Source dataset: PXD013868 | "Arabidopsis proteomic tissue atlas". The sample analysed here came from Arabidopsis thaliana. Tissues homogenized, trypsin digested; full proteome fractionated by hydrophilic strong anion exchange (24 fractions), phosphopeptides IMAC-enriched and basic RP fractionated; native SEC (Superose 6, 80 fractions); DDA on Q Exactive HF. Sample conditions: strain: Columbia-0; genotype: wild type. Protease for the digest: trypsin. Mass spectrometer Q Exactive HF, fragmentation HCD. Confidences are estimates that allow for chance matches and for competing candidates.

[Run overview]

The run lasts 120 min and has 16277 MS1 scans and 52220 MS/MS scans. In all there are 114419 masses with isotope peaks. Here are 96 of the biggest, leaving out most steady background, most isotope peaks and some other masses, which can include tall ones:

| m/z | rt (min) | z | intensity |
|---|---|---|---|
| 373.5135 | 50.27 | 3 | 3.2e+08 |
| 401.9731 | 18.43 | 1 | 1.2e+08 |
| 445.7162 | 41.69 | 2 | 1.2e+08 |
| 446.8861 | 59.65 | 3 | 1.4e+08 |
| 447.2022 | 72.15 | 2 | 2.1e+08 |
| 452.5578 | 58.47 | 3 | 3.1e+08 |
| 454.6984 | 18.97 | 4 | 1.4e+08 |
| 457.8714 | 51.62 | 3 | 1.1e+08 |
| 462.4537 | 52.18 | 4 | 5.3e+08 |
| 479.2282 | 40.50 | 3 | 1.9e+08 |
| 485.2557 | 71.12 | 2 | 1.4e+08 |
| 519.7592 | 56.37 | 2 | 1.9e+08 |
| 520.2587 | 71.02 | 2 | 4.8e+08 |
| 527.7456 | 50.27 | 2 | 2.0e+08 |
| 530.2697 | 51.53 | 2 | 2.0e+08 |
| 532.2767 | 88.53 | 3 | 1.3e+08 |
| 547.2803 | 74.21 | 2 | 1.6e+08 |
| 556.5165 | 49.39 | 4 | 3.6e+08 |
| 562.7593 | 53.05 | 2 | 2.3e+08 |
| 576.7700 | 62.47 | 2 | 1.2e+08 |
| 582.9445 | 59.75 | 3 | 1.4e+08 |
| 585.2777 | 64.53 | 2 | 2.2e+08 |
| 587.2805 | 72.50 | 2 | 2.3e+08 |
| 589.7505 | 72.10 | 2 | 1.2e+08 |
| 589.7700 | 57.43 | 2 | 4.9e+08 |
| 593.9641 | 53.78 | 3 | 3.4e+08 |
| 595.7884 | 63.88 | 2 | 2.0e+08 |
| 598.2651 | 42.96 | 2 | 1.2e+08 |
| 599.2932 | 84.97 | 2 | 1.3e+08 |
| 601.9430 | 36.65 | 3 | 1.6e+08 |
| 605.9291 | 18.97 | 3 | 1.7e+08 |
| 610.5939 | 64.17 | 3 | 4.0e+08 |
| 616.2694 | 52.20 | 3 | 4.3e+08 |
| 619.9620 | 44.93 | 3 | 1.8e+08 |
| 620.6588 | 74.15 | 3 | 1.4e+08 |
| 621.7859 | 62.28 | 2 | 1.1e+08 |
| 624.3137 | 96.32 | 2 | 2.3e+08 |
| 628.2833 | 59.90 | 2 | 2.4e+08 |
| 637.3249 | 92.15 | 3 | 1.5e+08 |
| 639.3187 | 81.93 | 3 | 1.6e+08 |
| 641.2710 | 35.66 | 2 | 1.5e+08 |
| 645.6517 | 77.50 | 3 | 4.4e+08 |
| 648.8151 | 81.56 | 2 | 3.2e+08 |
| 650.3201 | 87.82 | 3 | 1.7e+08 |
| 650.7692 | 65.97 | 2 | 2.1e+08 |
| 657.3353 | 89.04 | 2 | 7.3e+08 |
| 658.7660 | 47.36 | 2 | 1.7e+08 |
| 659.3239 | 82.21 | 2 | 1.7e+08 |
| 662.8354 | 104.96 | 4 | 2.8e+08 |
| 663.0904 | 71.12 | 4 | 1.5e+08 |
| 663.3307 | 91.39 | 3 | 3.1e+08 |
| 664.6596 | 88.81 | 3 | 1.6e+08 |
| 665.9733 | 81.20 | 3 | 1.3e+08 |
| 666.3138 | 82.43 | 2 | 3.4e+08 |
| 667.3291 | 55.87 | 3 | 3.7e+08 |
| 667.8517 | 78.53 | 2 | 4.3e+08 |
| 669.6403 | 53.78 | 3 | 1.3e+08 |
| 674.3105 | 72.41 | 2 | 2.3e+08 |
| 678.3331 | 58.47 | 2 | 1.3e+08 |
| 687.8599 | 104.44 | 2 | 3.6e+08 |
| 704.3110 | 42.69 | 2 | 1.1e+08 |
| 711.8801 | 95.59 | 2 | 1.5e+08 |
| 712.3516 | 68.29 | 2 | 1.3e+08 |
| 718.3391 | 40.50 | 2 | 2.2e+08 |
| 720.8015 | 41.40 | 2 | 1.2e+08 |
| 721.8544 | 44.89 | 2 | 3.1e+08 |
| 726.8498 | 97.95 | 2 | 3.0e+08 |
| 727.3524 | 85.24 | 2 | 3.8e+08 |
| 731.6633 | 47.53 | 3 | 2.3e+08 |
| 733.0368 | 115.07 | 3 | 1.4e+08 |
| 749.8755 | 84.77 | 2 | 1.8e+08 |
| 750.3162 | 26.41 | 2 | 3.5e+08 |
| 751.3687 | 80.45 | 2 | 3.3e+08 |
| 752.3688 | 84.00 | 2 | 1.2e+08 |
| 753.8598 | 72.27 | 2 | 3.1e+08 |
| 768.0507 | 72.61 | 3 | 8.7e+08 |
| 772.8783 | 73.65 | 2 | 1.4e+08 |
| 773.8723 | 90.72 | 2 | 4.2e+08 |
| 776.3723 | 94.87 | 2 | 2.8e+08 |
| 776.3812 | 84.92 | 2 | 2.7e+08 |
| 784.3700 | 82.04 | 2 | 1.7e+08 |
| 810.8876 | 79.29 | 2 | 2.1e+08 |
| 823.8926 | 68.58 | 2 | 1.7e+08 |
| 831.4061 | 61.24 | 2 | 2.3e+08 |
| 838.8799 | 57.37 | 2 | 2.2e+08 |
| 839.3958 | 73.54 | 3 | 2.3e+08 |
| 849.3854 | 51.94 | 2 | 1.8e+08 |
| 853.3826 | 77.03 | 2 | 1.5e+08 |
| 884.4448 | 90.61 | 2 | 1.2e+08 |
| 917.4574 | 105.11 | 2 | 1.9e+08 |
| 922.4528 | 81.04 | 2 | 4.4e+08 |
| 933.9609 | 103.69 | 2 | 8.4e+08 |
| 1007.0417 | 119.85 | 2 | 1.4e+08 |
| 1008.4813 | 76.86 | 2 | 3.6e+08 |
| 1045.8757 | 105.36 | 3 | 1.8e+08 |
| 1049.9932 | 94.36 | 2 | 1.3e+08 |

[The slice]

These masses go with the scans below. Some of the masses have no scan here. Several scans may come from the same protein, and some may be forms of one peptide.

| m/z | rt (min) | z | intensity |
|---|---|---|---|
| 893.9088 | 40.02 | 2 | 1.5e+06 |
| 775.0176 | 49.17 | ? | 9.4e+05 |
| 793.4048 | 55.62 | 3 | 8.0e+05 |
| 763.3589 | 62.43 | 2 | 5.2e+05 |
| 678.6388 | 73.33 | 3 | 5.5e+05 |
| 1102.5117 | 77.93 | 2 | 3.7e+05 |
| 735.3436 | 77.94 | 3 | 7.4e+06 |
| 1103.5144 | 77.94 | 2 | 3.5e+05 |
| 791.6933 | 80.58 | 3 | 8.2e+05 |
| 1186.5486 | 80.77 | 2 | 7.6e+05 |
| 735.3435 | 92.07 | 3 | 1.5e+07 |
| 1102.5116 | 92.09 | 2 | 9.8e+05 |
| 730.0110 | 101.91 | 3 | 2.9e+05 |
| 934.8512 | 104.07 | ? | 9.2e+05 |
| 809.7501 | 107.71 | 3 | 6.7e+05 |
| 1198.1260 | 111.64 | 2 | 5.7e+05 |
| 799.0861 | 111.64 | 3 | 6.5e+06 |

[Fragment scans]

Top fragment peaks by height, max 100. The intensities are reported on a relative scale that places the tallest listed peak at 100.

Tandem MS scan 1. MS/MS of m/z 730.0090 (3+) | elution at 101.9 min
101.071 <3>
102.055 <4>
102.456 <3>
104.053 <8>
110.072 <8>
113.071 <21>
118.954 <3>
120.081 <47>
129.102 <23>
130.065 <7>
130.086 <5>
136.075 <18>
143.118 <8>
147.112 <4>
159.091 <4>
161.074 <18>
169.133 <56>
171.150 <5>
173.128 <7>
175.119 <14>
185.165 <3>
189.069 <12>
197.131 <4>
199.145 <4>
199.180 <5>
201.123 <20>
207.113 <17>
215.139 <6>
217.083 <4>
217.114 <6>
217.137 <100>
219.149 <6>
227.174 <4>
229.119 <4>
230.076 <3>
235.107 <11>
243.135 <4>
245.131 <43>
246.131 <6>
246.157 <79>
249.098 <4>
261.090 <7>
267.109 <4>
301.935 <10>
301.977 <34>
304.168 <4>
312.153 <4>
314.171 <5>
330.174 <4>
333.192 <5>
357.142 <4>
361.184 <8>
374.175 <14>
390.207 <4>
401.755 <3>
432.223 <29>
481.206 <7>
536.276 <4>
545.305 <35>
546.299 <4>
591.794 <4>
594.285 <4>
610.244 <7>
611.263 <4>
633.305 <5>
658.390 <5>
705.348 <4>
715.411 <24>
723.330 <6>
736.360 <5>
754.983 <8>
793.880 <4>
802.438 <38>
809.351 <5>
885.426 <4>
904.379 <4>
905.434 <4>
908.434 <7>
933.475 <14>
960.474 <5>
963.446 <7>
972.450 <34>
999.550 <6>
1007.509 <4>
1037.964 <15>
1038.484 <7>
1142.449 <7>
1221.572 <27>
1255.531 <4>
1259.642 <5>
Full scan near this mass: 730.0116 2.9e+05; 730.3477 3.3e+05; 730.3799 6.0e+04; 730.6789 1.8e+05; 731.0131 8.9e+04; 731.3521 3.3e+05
Fragment ions: 175.119 [y(1)]; 246.157 [y(2)]; 361.184 [y(3)]; 432.223 [y(4)]; 545.305 [y(5)]; 658.390 [y(6)]; 715.411 [y(7)]; 802.438 [y(8)]; 933.475 [y(9)]; 1221.572 [y(12)]; 736.360 [y(14) 2+]; 793.880 [y(15) 2+]; 972.450 [y(18) 2+]; 1037.964 [y(19) 2+]; 245.131 [b(2)]; 374.175 [b(3)]; 1255.531 [b(11)]; 963.446 [y(18)-H2O 2+]; 905.434 [b(17)-H2O 2+]; 217.137 [a(2)]; 199.180 [int LI-CO]; 201.123 [int ID-CO]; 215.139 [int EI-CO]; 227.174 [int LI]; 229.119 [int ID]; 243.135 [int EI]; 261.090 [int ME]; 481.206 [int IDDH]; 102.055 [imm. E]; 104.053 [imm. M]; 110.072 [imm. H]
Putative peptide: IMEIDDHIGC[+57.0215]AMSGLIADAR, confident, 99%
From: Proteasome subunit alpha type-5-A (PAE1, O81149) (or a close relative)

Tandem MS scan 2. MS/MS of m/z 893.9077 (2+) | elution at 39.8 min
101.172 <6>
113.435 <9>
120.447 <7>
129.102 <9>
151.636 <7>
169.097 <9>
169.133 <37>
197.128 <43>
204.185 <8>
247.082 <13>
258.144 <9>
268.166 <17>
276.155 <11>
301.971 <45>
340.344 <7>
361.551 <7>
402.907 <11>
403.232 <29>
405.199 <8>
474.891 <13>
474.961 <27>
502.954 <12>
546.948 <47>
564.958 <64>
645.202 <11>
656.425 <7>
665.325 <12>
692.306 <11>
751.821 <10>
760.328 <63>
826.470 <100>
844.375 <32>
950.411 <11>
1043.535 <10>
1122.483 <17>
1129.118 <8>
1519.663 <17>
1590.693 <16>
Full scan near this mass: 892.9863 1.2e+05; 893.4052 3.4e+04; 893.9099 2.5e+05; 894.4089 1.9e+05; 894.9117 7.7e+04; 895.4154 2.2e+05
Fragment ions: 403.232 [y(3)]; 950.411 [y(8)]; 1122.483 [y(10)]; 1519.663 [y(14)]; 760.328 [y(14) 2+]; 1590.693 [y(15)]; 844.375 [y(16) 2+]; 197.128 [b(2)]; 268.166 [b(3)]; 665.325 [b(7)]; 751.821 [y(14)-NH3 2+]; 169.133 [a(2)]
Putative peptide: VPAPNGETAEESSDVER, fairly confident, 90%
From: Mitogen-activated protein kinase 8 (MPK8, Q9LM33)

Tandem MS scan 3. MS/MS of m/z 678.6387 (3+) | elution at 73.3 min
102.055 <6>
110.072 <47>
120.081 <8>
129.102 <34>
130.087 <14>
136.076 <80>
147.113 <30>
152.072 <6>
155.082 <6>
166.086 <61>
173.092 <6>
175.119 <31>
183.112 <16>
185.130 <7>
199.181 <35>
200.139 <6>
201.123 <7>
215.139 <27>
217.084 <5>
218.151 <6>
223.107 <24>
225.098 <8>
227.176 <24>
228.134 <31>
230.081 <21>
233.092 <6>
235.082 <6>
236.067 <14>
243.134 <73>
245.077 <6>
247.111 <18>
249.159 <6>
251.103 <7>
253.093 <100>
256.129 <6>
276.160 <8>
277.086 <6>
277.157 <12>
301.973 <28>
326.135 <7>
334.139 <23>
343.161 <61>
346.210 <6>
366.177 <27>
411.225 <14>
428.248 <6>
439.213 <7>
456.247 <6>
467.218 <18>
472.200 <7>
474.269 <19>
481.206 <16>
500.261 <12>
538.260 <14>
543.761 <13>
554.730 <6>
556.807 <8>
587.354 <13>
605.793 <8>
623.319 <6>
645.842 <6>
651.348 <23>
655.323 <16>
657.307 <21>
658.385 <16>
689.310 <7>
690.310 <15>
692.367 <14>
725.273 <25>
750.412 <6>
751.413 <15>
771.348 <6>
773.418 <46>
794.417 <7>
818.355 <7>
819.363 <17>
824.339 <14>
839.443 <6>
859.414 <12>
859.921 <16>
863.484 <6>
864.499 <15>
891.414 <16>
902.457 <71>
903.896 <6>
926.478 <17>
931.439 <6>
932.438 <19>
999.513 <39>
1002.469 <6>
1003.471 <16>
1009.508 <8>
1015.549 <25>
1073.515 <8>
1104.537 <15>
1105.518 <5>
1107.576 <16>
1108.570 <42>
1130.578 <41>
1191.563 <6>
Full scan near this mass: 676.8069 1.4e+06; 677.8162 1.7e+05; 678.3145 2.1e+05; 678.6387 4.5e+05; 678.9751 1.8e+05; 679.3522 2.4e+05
Fragment ions: 175.119 [y(1)]; 692.367 [y(6)]; 839.443 [y(7)]; 926.478 [y(8)]; 1073.515 [y(9)]; 605.793 [y(10) 2+]; 655.323 [y(11) 2+]; 891.414 [y(15) 2+]; 253.093 [b(2)]; 366.177 [b(3)]; 725.273 [b(6)]; 824.339 [b(7)]; 481.206 [b(8) 2+]; 411.225 [y(7)-H2O 2+]; 1009.508 [y(9)-CH4SO]; 859.414 [y(15)-CH4SO 2+]; 235.082 [b(2)-H2O]; 472.200 [b(8)-H2O 2+]; 225.098 [a(2)]; 657.307 [precursor-CH4SO 3+]; 102.055 [imm. E]; 110.072 [imm. H]; 120.081 [imm. F]; 859.921 [y(15)-CH4SO 2+ 13C]
Putative peptide: DHLEDDVHM[+15.9949]SFGSM[+15.9949]LLR, confident, 99%
From: Golgin candidate 6 (GC6, B0F9L4)

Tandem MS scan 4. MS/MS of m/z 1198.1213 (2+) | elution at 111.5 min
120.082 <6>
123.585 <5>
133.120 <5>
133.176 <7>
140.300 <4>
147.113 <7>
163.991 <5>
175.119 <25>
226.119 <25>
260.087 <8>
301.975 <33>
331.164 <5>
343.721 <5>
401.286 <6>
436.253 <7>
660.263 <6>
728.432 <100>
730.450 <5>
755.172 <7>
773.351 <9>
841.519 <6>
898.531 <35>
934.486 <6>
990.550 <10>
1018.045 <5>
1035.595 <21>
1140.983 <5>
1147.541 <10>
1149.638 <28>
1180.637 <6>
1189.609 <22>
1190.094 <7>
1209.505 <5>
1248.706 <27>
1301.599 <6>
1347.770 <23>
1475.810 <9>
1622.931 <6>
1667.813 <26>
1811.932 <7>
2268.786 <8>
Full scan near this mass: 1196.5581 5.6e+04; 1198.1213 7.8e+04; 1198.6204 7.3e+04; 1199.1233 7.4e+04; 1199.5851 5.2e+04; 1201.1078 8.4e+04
Fragment ions: 175.119 [y(1)]; 401.286 [y(3)]; 728.432 [y(6)]; 841.519 [y(7)]; 898.531 [y(8)]; 1035.595 [y(9)]; 1149.638 [y(10)]; 1248.706 [y(11)]; 1347.770 [y(12)]; 660.263 [b(6)]; 773.351 [b(7)]; 1147.541 [b(10)]; 1667.813 [b(15)]; 1189.609 [precursor-NH3 2+]; 120.082 [imm. F]
Putative peptide: ASEEWGIFQVVNHGIPTELIR, tentative, 50%; else ASEEWGLFQVVNHGIPTELIR, tentative, 50%
I/L variants: identical fragment masses.
From: Probable flavonol synthase 4 (FLS4, F4KAS1) (or a close relative)

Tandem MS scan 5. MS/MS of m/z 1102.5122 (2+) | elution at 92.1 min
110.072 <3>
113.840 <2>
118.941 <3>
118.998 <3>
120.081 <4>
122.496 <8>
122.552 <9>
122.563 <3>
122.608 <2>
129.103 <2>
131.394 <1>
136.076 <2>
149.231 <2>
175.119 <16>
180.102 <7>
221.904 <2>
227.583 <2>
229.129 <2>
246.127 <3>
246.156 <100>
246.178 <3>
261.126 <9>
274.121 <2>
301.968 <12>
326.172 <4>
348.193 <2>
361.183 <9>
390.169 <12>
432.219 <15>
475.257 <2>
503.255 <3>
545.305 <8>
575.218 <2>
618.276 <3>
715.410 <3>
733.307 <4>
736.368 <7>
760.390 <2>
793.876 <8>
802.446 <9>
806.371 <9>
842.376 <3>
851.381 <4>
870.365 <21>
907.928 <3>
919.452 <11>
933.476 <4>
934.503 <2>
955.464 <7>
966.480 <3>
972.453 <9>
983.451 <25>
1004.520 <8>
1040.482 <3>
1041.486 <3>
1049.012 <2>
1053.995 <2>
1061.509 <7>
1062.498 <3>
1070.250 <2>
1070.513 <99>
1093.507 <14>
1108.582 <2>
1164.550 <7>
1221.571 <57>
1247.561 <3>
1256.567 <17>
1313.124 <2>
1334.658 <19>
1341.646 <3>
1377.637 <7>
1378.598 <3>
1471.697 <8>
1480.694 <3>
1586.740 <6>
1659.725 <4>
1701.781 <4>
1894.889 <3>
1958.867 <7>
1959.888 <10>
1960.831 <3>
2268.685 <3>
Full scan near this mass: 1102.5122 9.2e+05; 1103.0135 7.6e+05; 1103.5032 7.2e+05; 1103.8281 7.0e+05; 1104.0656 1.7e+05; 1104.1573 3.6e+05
Compared with scan 1, this peptide measures about 16.00 Da heavier. Shared peaks include that scan's y(5), y(7), y(8), y(9), y(12), y(14) 2+, y(15) 2+ and y(18) 2+. Moved by the same mass: scan 1's b(3) to 390.169.
Fragment ions: 175.119 [y(1)]; 246.156 [y(2)]; 361.183 [y(3)]; 432.219 [y(4)]; 545.305 [y(5)]; 715.410 [y(7)]; 802.446 [y(8)]; 933.476 [y(9)]; 1004.520 [y(10)]; 1164.550 [y(11)]; 1221.571 [y(12)]; 1334.658 [y(13)]; 736.368 [y(14) 2+]; 1586.740 [y(15)]; 793.876 [y(15) 2+]; 1701.781 [y(16)]; 851.381 [y(16) 2+]; 907.928 [y(17) 2+]; 972.453 [y(18) 2+]; 261.126 [b(2)]; 390.169 [b(3)]; 503.255 [b(4)]; 618.276 [b(5)]; 733.307 [b(6)]; 870.365 [b(7)]; 983.451 [b(8)]; 1040.482 [b(9)]; 1659.725 [b(15)]; 1958.867 [b(18)]; 229.129 [y(2)-NH3]; 842.376 [y(16)-H2O 2+]; 326.172 [b(3)-CH4SO]; 806.371 [b(7)-CH4SO]; 919.452 [b(8)-CH4SO]; 475.257 [a(4)]; 1070.513 [precursor-CH4SO 2+]; 1093.507 [precursor-H2O 2+]; 110.072 [imm. H]; 1041.486 [b(9) 13C]
Putative peptide: IM[+15.9949]EIDDHIGC[+57.0215]AMSGLIADAR, confident, 99%
From: Proteasome subunit alpha type-5-A (PAE1, O81149) (or a close relative)

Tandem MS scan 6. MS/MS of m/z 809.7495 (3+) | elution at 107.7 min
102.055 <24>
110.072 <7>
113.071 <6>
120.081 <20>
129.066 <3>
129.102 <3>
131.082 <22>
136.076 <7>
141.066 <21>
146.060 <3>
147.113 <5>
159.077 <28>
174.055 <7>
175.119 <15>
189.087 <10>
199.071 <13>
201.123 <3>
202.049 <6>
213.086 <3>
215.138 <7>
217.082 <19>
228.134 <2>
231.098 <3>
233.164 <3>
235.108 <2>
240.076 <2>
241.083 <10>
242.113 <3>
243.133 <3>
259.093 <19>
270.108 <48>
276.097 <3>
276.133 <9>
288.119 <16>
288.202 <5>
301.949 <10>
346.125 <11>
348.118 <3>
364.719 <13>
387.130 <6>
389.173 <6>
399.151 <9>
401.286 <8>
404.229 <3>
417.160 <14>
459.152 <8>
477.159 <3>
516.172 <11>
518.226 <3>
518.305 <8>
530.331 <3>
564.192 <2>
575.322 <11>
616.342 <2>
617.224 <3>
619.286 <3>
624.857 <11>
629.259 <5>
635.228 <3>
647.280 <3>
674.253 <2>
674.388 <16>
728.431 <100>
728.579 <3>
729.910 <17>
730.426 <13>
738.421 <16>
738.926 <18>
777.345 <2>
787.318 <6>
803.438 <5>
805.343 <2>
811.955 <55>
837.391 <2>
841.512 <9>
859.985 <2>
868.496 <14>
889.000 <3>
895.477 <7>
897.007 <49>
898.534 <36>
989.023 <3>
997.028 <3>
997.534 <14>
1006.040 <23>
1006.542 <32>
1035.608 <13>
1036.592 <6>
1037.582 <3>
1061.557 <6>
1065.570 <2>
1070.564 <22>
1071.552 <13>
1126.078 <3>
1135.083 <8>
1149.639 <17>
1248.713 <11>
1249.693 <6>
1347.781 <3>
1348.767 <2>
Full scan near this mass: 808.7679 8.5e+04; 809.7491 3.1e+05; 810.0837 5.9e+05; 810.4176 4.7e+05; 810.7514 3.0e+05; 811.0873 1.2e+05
Fragment ions: 175.119 [y(1)]; 288.202 [y(2)]; 401.286 [y(3)]; 530.331 [y(4)]; 728.431 [y(6)]; 364.719 [y(6) 2+]; 841.512 [y(7)]; 898.534 [y(8)]; 518.305 [y(9) 2+]; 1149.639 [y(10)]; 575.322 [y(10) 2+]; 1248.713 [y(11)]; 624.857 [y(11) 2+]; 1347.781 [y(12)]; 674.388 [y(12) 2+]; 738.421 [y(13) 2+]; 811.955 [y(14) 2+]; 868.496 [y(15) 2+]; 897.007 [y(16) 2+]; 1006.040 [y(17) 2+]; 1070.564 [y(18) 2+]; 1135.083 [y(19) 2+]; 159.077 [b(2)]; 288.119 [b(3)]; 417.160 [b(4)]; 635.228 [b(5)]; 805.343 [b(7)]; 616.342 [y(11)-NH3 2+]; 729.910 [y(13)-NH3 2+]; 803.438 [y(14)-NH3 2+]; 859.985 [y(15)-NH3 2+]; 997.028 [y(17)-H2O 2+]; 997.534 [y(17)-NH3 2+]; 1061.557 [y(18)-H2O 2+]; 1126.078 [y(19)-H2O 2+]; 141.066 [b(2)-H2O]; 270.108 [b(3)-H2O]; 399.151 [b(4)-H2O]; 617.224 [b(5)-H2O]; 787.318 [b(7)-H2O]; 131.082 [a(2)]; 777.345 [a(7)]; 189.087 [int SE-CO]; 199.071 [int SE-H2O]; 213.086 [int TE-H2O]; 215.138 [int EL-CO]; 217.082 [int SE]; 228.134 [int QV]; 231.098 [int TE]; 241.083 [int EE-H2O]; 243.133 [int EL]; 259.093 [int EE]; 276.097 [int W[+31.9898]G]; 276.133 [int FQ]; 346.125 [int SEE]; 348.118 [int EW[+31.9898]]; 459.152 [int EEW[+31.9898]-H2O]; 477.159 [int EEW[+31.9898]]; 518.226 [int EW[+31.9898]GI]; 564.192 [int SEEW[+31.9898]]; 102.055 [imm. E]; 110.072 [imm. H]; 120.081 [imm. F]; 738.926 [y(13) 2+ 13C]; 1006.542 [y(17) 2+ 13C]
Putative peptide: ASEEW[+31.9898]GIFQVVNHGIPTELIR, tentative, 45%; else ASEEW[+31.9898]GLFQVVNHGIPTELIR, tentative, 45%
I/L variants: identical fragment masses.
From: Probable flavonol synthase 4 (FLS4, F4KAS1) (or a close relative)

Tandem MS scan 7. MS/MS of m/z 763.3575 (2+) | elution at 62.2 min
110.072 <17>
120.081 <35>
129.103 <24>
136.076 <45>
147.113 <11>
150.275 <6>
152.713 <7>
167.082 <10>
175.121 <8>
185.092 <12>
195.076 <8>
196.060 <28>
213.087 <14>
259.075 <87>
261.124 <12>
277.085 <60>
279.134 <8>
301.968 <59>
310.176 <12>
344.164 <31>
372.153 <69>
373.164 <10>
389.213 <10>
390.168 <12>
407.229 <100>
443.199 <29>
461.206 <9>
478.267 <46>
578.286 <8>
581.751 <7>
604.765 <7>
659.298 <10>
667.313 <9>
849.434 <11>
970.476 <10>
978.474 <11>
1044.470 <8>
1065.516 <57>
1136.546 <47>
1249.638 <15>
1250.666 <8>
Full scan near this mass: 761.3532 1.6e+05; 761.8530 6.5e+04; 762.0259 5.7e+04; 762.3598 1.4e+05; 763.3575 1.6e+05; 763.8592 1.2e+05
Fragment ions: 147.113 [y(1)]; 310.176 [y(2)]; 407.229 [y(3)]; 478.267 [y(4)]; 849.434 [y(7)]; 978.474 [y(8)]; 1065.516 [y(9)]; 1136.546 [y(10)]; 1249.638 [y(11)]; 277.085 [b(2)]; 390.168 [b(3)]; 461.206 [b(4)]; 129.103 [y(1)-H2O]; 213.087 [b(2)-CH4SO]; 259.075 [b(2)-H2O]; 372.153 [b(3)-H2O]; 443.199 [b(4)-H2O]; 261.124 [int M[+15.9949]L]; 136.076 [imm. Y]
Putative peptide: EM[+15.9949]LASEEELAPYK, confident, 99%
From: O-fucosyltransferase family protein (AT9943_LOCUS6101, A0A7G2E7H6)

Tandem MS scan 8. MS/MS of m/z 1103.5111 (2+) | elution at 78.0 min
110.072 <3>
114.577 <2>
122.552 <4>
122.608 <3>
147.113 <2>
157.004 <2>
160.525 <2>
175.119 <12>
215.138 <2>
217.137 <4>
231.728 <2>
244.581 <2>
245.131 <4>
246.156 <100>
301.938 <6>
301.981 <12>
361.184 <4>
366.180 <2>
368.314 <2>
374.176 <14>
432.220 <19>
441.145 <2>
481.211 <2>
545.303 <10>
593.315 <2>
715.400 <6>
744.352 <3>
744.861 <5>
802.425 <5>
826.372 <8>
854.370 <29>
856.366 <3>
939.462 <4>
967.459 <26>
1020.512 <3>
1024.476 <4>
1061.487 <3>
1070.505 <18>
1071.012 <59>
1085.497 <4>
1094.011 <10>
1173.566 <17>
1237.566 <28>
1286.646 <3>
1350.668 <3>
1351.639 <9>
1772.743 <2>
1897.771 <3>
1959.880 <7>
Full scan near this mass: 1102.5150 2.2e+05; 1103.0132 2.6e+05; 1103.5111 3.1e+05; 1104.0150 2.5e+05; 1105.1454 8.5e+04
Fragment ions: 175.119 [y(1)]; 246.156 [y(2)]; 361.184 [y(3)]; 432.220 [y(4)]; 545.303 [y(5)]; 715.400 [y(7)]; 1020.512 [y(10)]; 1237.566 [y(12)]; 744.352 [y(14) 2+]; 1959.880 [y(18)]; 245.131 [b(2)]; 374.176 [b(3)]; 854.370 [b(7)]; 967.459 [b(8)]; 1024.476 [b(9)]; 1173.566 [y(12)-CH4SO]; 1286.646 [y(13)-CH4SO]; 217.137 [a(2)]; 826.372 [a(7)]; 939.462 [a(8)]; 1070.505 [precursor-CH4SO 2+]; 1094.011 [precursor-NH3 2+]; 366.180 [int DHI]; 110.072 [imm. H]; 1071.012 [precursor-CH4SO 2+ 13C]
Putative peptide: IMEIDDHIGC[+57.0215]AM[+15.9949]SGLIADAR picked at isotope +2, confident, 99%
From: Proteasome subunit alpha type-5-A (PAE1, O81149) (or a close relative)

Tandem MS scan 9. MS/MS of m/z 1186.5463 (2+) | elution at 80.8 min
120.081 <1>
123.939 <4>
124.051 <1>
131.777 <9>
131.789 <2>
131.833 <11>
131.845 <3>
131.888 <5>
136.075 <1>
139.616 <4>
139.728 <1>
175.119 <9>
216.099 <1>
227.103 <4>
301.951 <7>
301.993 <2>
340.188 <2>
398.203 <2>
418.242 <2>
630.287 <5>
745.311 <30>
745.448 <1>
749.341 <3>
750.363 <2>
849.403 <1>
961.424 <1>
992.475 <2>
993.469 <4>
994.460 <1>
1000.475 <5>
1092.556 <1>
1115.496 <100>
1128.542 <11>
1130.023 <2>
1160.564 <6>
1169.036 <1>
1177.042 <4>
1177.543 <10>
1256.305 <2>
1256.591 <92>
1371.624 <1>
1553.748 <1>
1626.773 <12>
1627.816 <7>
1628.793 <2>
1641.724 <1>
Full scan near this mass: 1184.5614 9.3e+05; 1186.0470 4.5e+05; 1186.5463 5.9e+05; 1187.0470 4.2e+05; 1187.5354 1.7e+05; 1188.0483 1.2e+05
Fragment ions: 175.119 [y(1)]; 849.403 [y(8)]; 1256.591 [y(11)]; 1371.624 [y(12)]; 1626.773 [y(15)]; 1128.542 [y(21) 2+]; 630.287 [b(6)]; 745.311 [b(7)]; 1000.475 [b(10)]; 1115.496 [b(11)]; 1177.042 [precursor-H2O 2+]; 1177.543 [precursor-NH3 2+]; 120.081 [imm. F]; 136.075 [imm. Y]
Putative peptide: DRASAEDALADPYFSGLSNSER picked at isotope +1, fairly confident, 90%
From: Mitogen-activated protein kinase 8 (MPK8, Q9LM33)

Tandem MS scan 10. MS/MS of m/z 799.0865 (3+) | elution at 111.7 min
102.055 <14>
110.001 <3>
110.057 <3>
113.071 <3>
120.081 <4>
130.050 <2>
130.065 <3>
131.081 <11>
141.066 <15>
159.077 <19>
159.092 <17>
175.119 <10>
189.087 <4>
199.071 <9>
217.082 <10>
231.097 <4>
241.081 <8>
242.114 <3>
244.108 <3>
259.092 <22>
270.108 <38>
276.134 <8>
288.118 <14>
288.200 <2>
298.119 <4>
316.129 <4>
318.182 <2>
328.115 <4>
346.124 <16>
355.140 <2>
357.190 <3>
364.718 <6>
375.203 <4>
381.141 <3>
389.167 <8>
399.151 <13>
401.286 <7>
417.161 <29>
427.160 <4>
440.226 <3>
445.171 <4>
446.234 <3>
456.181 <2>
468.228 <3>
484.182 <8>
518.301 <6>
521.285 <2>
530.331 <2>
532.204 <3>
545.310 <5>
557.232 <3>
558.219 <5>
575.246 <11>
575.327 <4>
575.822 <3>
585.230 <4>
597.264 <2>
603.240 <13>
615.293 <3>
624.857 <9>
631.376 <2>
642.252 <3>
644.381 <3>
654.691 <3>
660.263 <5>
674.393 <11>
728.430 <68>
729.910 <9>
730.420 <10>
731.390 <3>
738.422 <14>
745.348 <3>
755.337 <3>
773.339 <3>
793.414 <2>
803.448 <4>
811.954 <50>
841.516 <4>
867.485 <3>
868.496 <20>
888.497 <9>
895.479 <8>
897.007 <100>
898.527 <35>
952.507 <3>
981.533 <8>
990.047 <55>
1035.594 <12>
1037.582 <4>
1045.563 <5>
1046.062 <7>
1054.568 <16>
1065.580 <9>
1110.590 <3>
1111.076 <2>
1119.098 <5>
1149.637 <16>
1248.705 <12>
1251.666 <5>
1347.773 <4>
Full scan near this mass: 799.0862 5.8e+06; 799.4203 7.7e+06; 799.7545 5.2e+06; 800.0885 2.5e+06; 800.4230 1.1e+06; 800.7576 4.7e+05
Fragment ions: 175.119 [y(1)]; 288.200 [y(2)]; 401.286 [y(3)]; 530.331 [y(4)]; 631.376 [y(5)]; 728.430 [y(6)]; 364.718 [y(6) 2+]; 841.516 [y(7)]; 898.527 [y(8)]; 1035.594 [y(9)]; 518.301 [y(9) 2+]; 1149.637 [y(10)]; 575.327 [y(10) 2+]; 1248.705 [y(11)]; 624.857 [y(11) 2+]; 1347.773 [y(12)]; 674.393 [y(12) 2+]; 738.422 [y(13) 2+]; 811.954 [y(14) 2+]; 868.496 [y(15) 2+]; 897.007 [y(16) 2+]; 990.047 [y(17) 2+]; 1054.568 [y(18) 2+]; 1119.098 [y(19) 2+]; 159.077 [b(2)]; 288.118 [b(3)]; 417.161 [b(4)]; 603.240 [b(5)]; 660.263 [b(6)]; 773.339 [b(7)]; 1111.076 [b(20) 2+]; 729.910 [y(13)-NH3 2+]; 803.448 [y(14)-NH3 2+]; 888.497 [y(16)-NH3 2+]; 981.533 [y(17)-NH3 2+]; 1045.563 [y(18)-H2O 2+]; 1046.062 [y(18)-NH3 2+]; 141.066 [b(2)-H2O]; 270.108 [b(3)-H2O]; 399.151 [b(4)-H2O]; 585.230 [b(5)-H2O]; 642.252 [b(6)-H2O]; 755.337 [b(7)-H2O]; 131.081 [a(2)]; 389.167 [a(4)]; 575.246 [a(5)]; 745.348 [a(7)]; 793.414 [precursor-NH3 3+]; 189.087 [int SE-CO]; 199.071 [int SE-H2O]; 217.082 [int SE]; 231.097 [int TE]; 241.081 [int EE-H2O]; 244.108 [int WG]; 259.092 [int EE]; 276.134 [int FQ]; 298.119 [int EW-H2O]; 316.129 [int EW]; 318.182 [int GIF]; 328.115 [int SEE-H2O]; 346.124 [int SEE]; 357.190 [int WGI]; 375.203 [int FQV]; 427.160 [int EEW-H2O]; 445.171 [int EEW]; 532.204 [int SEEW]; 102.055 [imm. E]; 120.081 [imm. F]; 159.092 [imm. W]
Putative peptide: ASEEWGIFQVVNHGIPTELIR, tentative, 50%; else ASEEWGLFQVVNHGIPTELIR, tentative, 50%
I/L variants: identical fragment masses.
From: Probable flavonol synthase 4 (FLS4, F4KAS1) (or a close relative)

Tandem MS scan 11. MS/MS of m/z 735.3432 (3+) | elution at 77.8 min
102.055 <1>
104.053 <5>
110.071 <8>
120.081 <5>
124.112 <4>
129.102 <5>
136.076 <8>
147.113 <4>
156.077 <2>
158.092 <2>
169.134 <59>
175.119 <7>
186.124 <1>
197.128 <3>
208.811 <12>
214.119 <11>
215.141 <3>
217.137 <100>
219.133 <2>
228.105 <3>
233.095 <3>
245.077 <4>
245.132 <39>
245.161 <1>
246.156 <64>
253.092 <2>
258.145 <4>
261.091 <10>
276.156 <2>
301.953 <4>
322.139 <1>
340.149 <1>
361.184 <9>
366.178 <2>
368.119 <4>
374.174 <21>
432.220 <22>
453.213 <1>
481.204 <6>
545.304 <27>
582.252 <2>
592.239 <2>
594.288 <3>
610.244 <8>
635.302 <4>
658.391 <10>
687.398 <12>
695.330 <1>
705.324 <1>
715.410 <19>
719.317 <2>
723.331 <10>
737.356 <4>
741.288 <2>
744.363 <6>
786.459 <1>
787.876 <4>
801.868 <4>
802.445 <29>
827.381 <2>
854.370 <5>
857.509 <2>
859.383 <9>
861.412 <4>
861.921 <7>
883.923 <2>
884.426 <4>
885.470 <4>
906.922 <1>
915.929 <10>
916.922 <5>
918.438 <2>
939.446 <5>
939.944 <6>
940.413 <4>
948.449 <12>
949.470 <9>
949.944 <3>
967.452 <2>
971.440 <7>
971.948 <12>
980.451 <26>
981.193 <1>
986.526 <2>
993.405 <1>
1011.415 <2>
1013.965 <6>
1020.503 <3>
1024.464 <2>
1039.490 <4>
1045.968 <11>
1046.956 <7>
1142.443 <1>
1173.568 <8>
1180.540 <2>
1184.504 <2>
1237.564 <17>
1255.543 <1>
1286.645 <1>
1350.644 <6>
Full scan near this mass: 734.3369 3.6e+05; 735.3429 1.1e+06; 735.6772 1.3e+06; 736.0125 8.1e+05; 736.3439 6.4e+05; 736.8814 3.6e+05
Same neutral mass as scan 5, at another charge, but 14 min earlier. A modification may sit on another residue here, which would move the fragments between the two sites. The peaks in common include that scan's y(1), y(2), y(3), y(4), y(5), y(7) and y(8).
Fragment ions: 175.119 [y(1)]; 246.156 [y(2)]; 361.184 [y(3)]; 432.220 [y(4)]; 545.304 [y(5)]; 658.391 [y(6)]; 715.410 [y(7)]; 802.445 [y(8)]; 949.470 [y(9)]; 1020.503 [y(10)]; 1180.540 [y(11)]; 1237.564 [y(12)]; 1350.644 [y(13)]; 744.363 [y(14) 2+]; 801.868 [y(15) 2+]; 859.383 [y(16) 2+]; 915.929 [y(17) 2+]; 980.451 [y(18) 2+]; 1045.968 [y(19) 2+]; 245.132 [b(2)]; 374.174 [b(3)]; 854.370 [b(7)]; 967.452 [b(8)]; 1024.464 [b(9)]; 1184.504 [b(10)]; 1255.543 [b(11)]; 158.092 [y(1)-NH3]; 582.252 [y(11)-NH3 2+]; 1173.568 [y(12)-CH4SO]; 1286.645 [y(13)-CH4SO]; 827.381 [y(16)-CH4SO 2+]; 883.923 [y(17)-CH4SO 2+]; 906.922 [y(17)-H2O 2+]; 948.449 [y(18)-CH4SO 2+]; 971.440 [y(18)-H2O 2+]; 971.948 [y(18)-NH3 2+]; 1013.965 [y(19)-CH4SO 2+]; 217.137 [a(2)]; 233.095 [int ME-CO]; 253.092 [int DH]; 258.145 [int SGL]; 261.091 [int ME]; 366.178 [int DHI]; 368.119 [int DDH]; 481.204 [int IDDH]; 102.055 [imm. E]; 104.053 [imm. M]; 110.071 [imm. H]
Putative peptide: IMEIDDHIGC[+57.0215]AM[+15.9949]SGLIADAR, confident, 99%
From: Proteasome subunit alpha type-5-A (PAE1, O81149) (or a close relative)

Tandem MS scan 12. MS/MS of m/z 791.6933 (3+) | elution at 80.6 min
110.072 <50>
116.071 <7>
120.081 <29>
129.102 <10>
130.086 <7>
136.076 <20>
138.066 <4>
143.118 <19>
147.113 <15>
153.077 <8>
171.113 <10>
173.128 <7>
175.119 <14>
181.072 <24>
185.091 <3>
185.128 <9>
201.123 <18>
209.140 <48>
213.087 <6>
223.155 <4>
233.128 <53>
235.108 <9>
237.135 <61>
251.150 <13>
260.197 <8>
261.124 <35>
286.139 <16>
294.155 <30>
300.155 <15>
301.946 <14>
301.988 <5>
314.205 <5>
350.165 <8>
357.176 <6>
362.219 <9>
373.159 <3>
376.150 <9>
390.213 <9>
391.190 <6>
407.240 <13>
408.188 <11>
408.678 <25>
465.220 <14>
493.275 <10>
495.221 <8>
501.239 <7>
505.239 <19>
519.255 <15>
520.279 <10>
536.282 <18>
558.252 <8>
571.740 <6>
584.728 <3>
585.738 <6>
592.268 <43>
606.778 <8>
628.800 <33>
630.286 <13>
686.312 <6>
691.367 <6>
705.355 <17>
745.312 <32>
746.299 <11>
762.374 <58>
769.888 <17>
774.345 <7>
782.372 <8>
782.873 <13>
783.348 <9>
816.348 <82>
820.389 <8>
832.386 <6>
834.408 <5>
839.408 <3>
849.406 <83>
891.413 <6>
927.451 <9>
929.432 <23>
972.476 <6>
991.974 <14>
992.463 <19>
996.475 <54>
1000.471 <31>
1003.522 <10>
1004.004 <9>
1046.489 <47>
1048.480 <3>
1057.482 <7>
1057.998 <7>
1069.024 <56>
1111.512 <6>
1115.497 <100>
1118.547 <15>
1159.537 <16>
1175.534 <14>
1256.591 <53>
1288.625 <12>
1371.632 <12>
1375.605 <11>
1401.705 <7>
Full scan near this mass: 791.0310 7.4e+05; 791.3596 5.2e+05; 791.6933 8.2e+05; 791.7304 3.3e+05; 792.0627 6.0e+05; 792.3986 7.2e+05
Fragment ions: 175.119 [y(1)]; 391.190 [y(3)]; 505.239 [y(4)]; 592.268 [y(5)]; 705.355 [y(6)]; 762.374 [y(7)]; 849.406 [y(8)]; 996.475 [y(9)]; 1159.537 [y(10)]; 1256.591 [y(11)]; 628.800 [y(11) 2+]; 686.312 [y(12) 2+]; 501.239 [b(5)]; 630.286 [b(6)]; 745.312 [b(7)]; 373.159 [b(7) 2+]; 816.348 [b(8)]; 408.678 [b(8) 2+]; 929.432 [b(9)]; 465.220 [b(9) 2+]; 1000.471 [b(10)]; 1115.497 [b(11)]; 558.252 [b(11) 2+]; 606.778 [b(12) 2+]; 1375.605 [b(13)]; 832.386 [y(8)-NH3]; 972.476 [a(10)]; 143.118 [int GL-CO]; 171.113 [int GL]; 173.128 [int LS-CO]; 185.091 [int DP-CO]; 185.128 [int AL]; 201.123 [int LS]; 213.087 [int DP]; 233.128 [int PY-CO]; 235.108 [int FS]; 261.124 [int PY]; 300.155 [int DAL]; 376.150 [int DPY]; 495.221 [int PYFS]; 120.081 [imm. F]; 136.076 [imm. Y]
Putative peptide: DRASAEDALADPYFSGLSNSER picked at isotope +2, fairly confident, 90%
From: Mitogen-activated protein kinase 8 (MPK8, Q9LM33)

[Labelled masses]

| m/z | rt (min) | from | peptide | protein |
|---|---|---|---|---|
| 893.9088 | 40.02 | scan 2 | VPAPNGETAEESSDVER | MPK8 |
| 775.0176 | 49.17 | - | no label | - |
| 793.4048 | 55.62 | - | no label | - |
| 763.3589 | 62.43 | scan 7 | EM[+15.9949]LASEEELAPYK | O-fucosyltransferase family protein (A0A7G2E7H6) |
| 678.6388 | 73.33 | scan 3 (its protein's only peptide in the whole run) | DHLEDDVHM[+15.9949]SFGSM[+15.9949]LLR | GC6 (rests on one peptide) |
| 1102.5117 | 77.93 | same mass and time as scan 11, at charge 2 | IMEIDDHIGC[+57.0215]AM[+15.9949]SGLIADAR | PAE1 (or a close relative) |
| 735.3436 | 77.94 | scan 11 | IMEIDDHIGC[+57.0215]AM[+15.9949]SGLIADAR | PAE1 (or a close relative) |
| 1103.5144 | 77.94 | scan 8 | IMEIDDHIGC[+57.0215]AM[+15.9949]SGLIADAR picked at isotope +2 | PAE1 (or a close relative) |
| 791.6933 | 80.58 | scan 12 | DRASAEDALADPYFSGLSNSER picked at isotope +2 | MPK8 |
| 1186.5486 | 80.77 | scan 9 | DRASAEDALADPYFSGLSNSER picked at isotope +1 | MPK8 |
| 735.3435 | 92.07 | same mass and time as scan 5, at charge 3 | IM[+15.9949]EIDDHIGC[+57.0215]AMSGLIADAR | PAE1 (or a close relative) |
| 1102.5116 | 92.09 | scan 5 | IM[+15.9949]EIDDHIGC[+57.0215]AMSGLIADAR | PAE1 (or a close relative) |
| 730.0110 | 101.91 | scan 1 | IMEIDDHIGC[+57.0215]AMSGLIADAR | PAE1 (or a close relative) |
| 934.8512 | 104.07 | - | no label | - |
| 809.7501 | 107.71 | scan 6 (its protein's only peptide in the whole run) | ASEEW[+31.9898]GIFQVVNHGIPTELIR (I or L uncertain) | FLS4 (or a close relative) (rests on one peptide) |
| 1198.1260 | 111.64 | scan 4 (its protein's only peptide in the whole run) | ASEEWGIFQVVNHGIPTELIR (I or L uncertain) | FLS4 (or a close relative) (rests on one peptide) |
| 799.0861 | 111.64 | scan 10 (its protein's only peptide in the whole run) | ASEEWGIFQVVNHGIPTELIR (I or L uncertain) | FLS4 (or a close relative) (rests on one peptide) |

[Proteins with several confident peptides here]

- Scans 2, 9 and 12: 2 peptides of Mitogen-activated protein kinase 8 (MPK8, Q9LM33). These scans cover residues 382-403 and 501-517 of its 589 residues.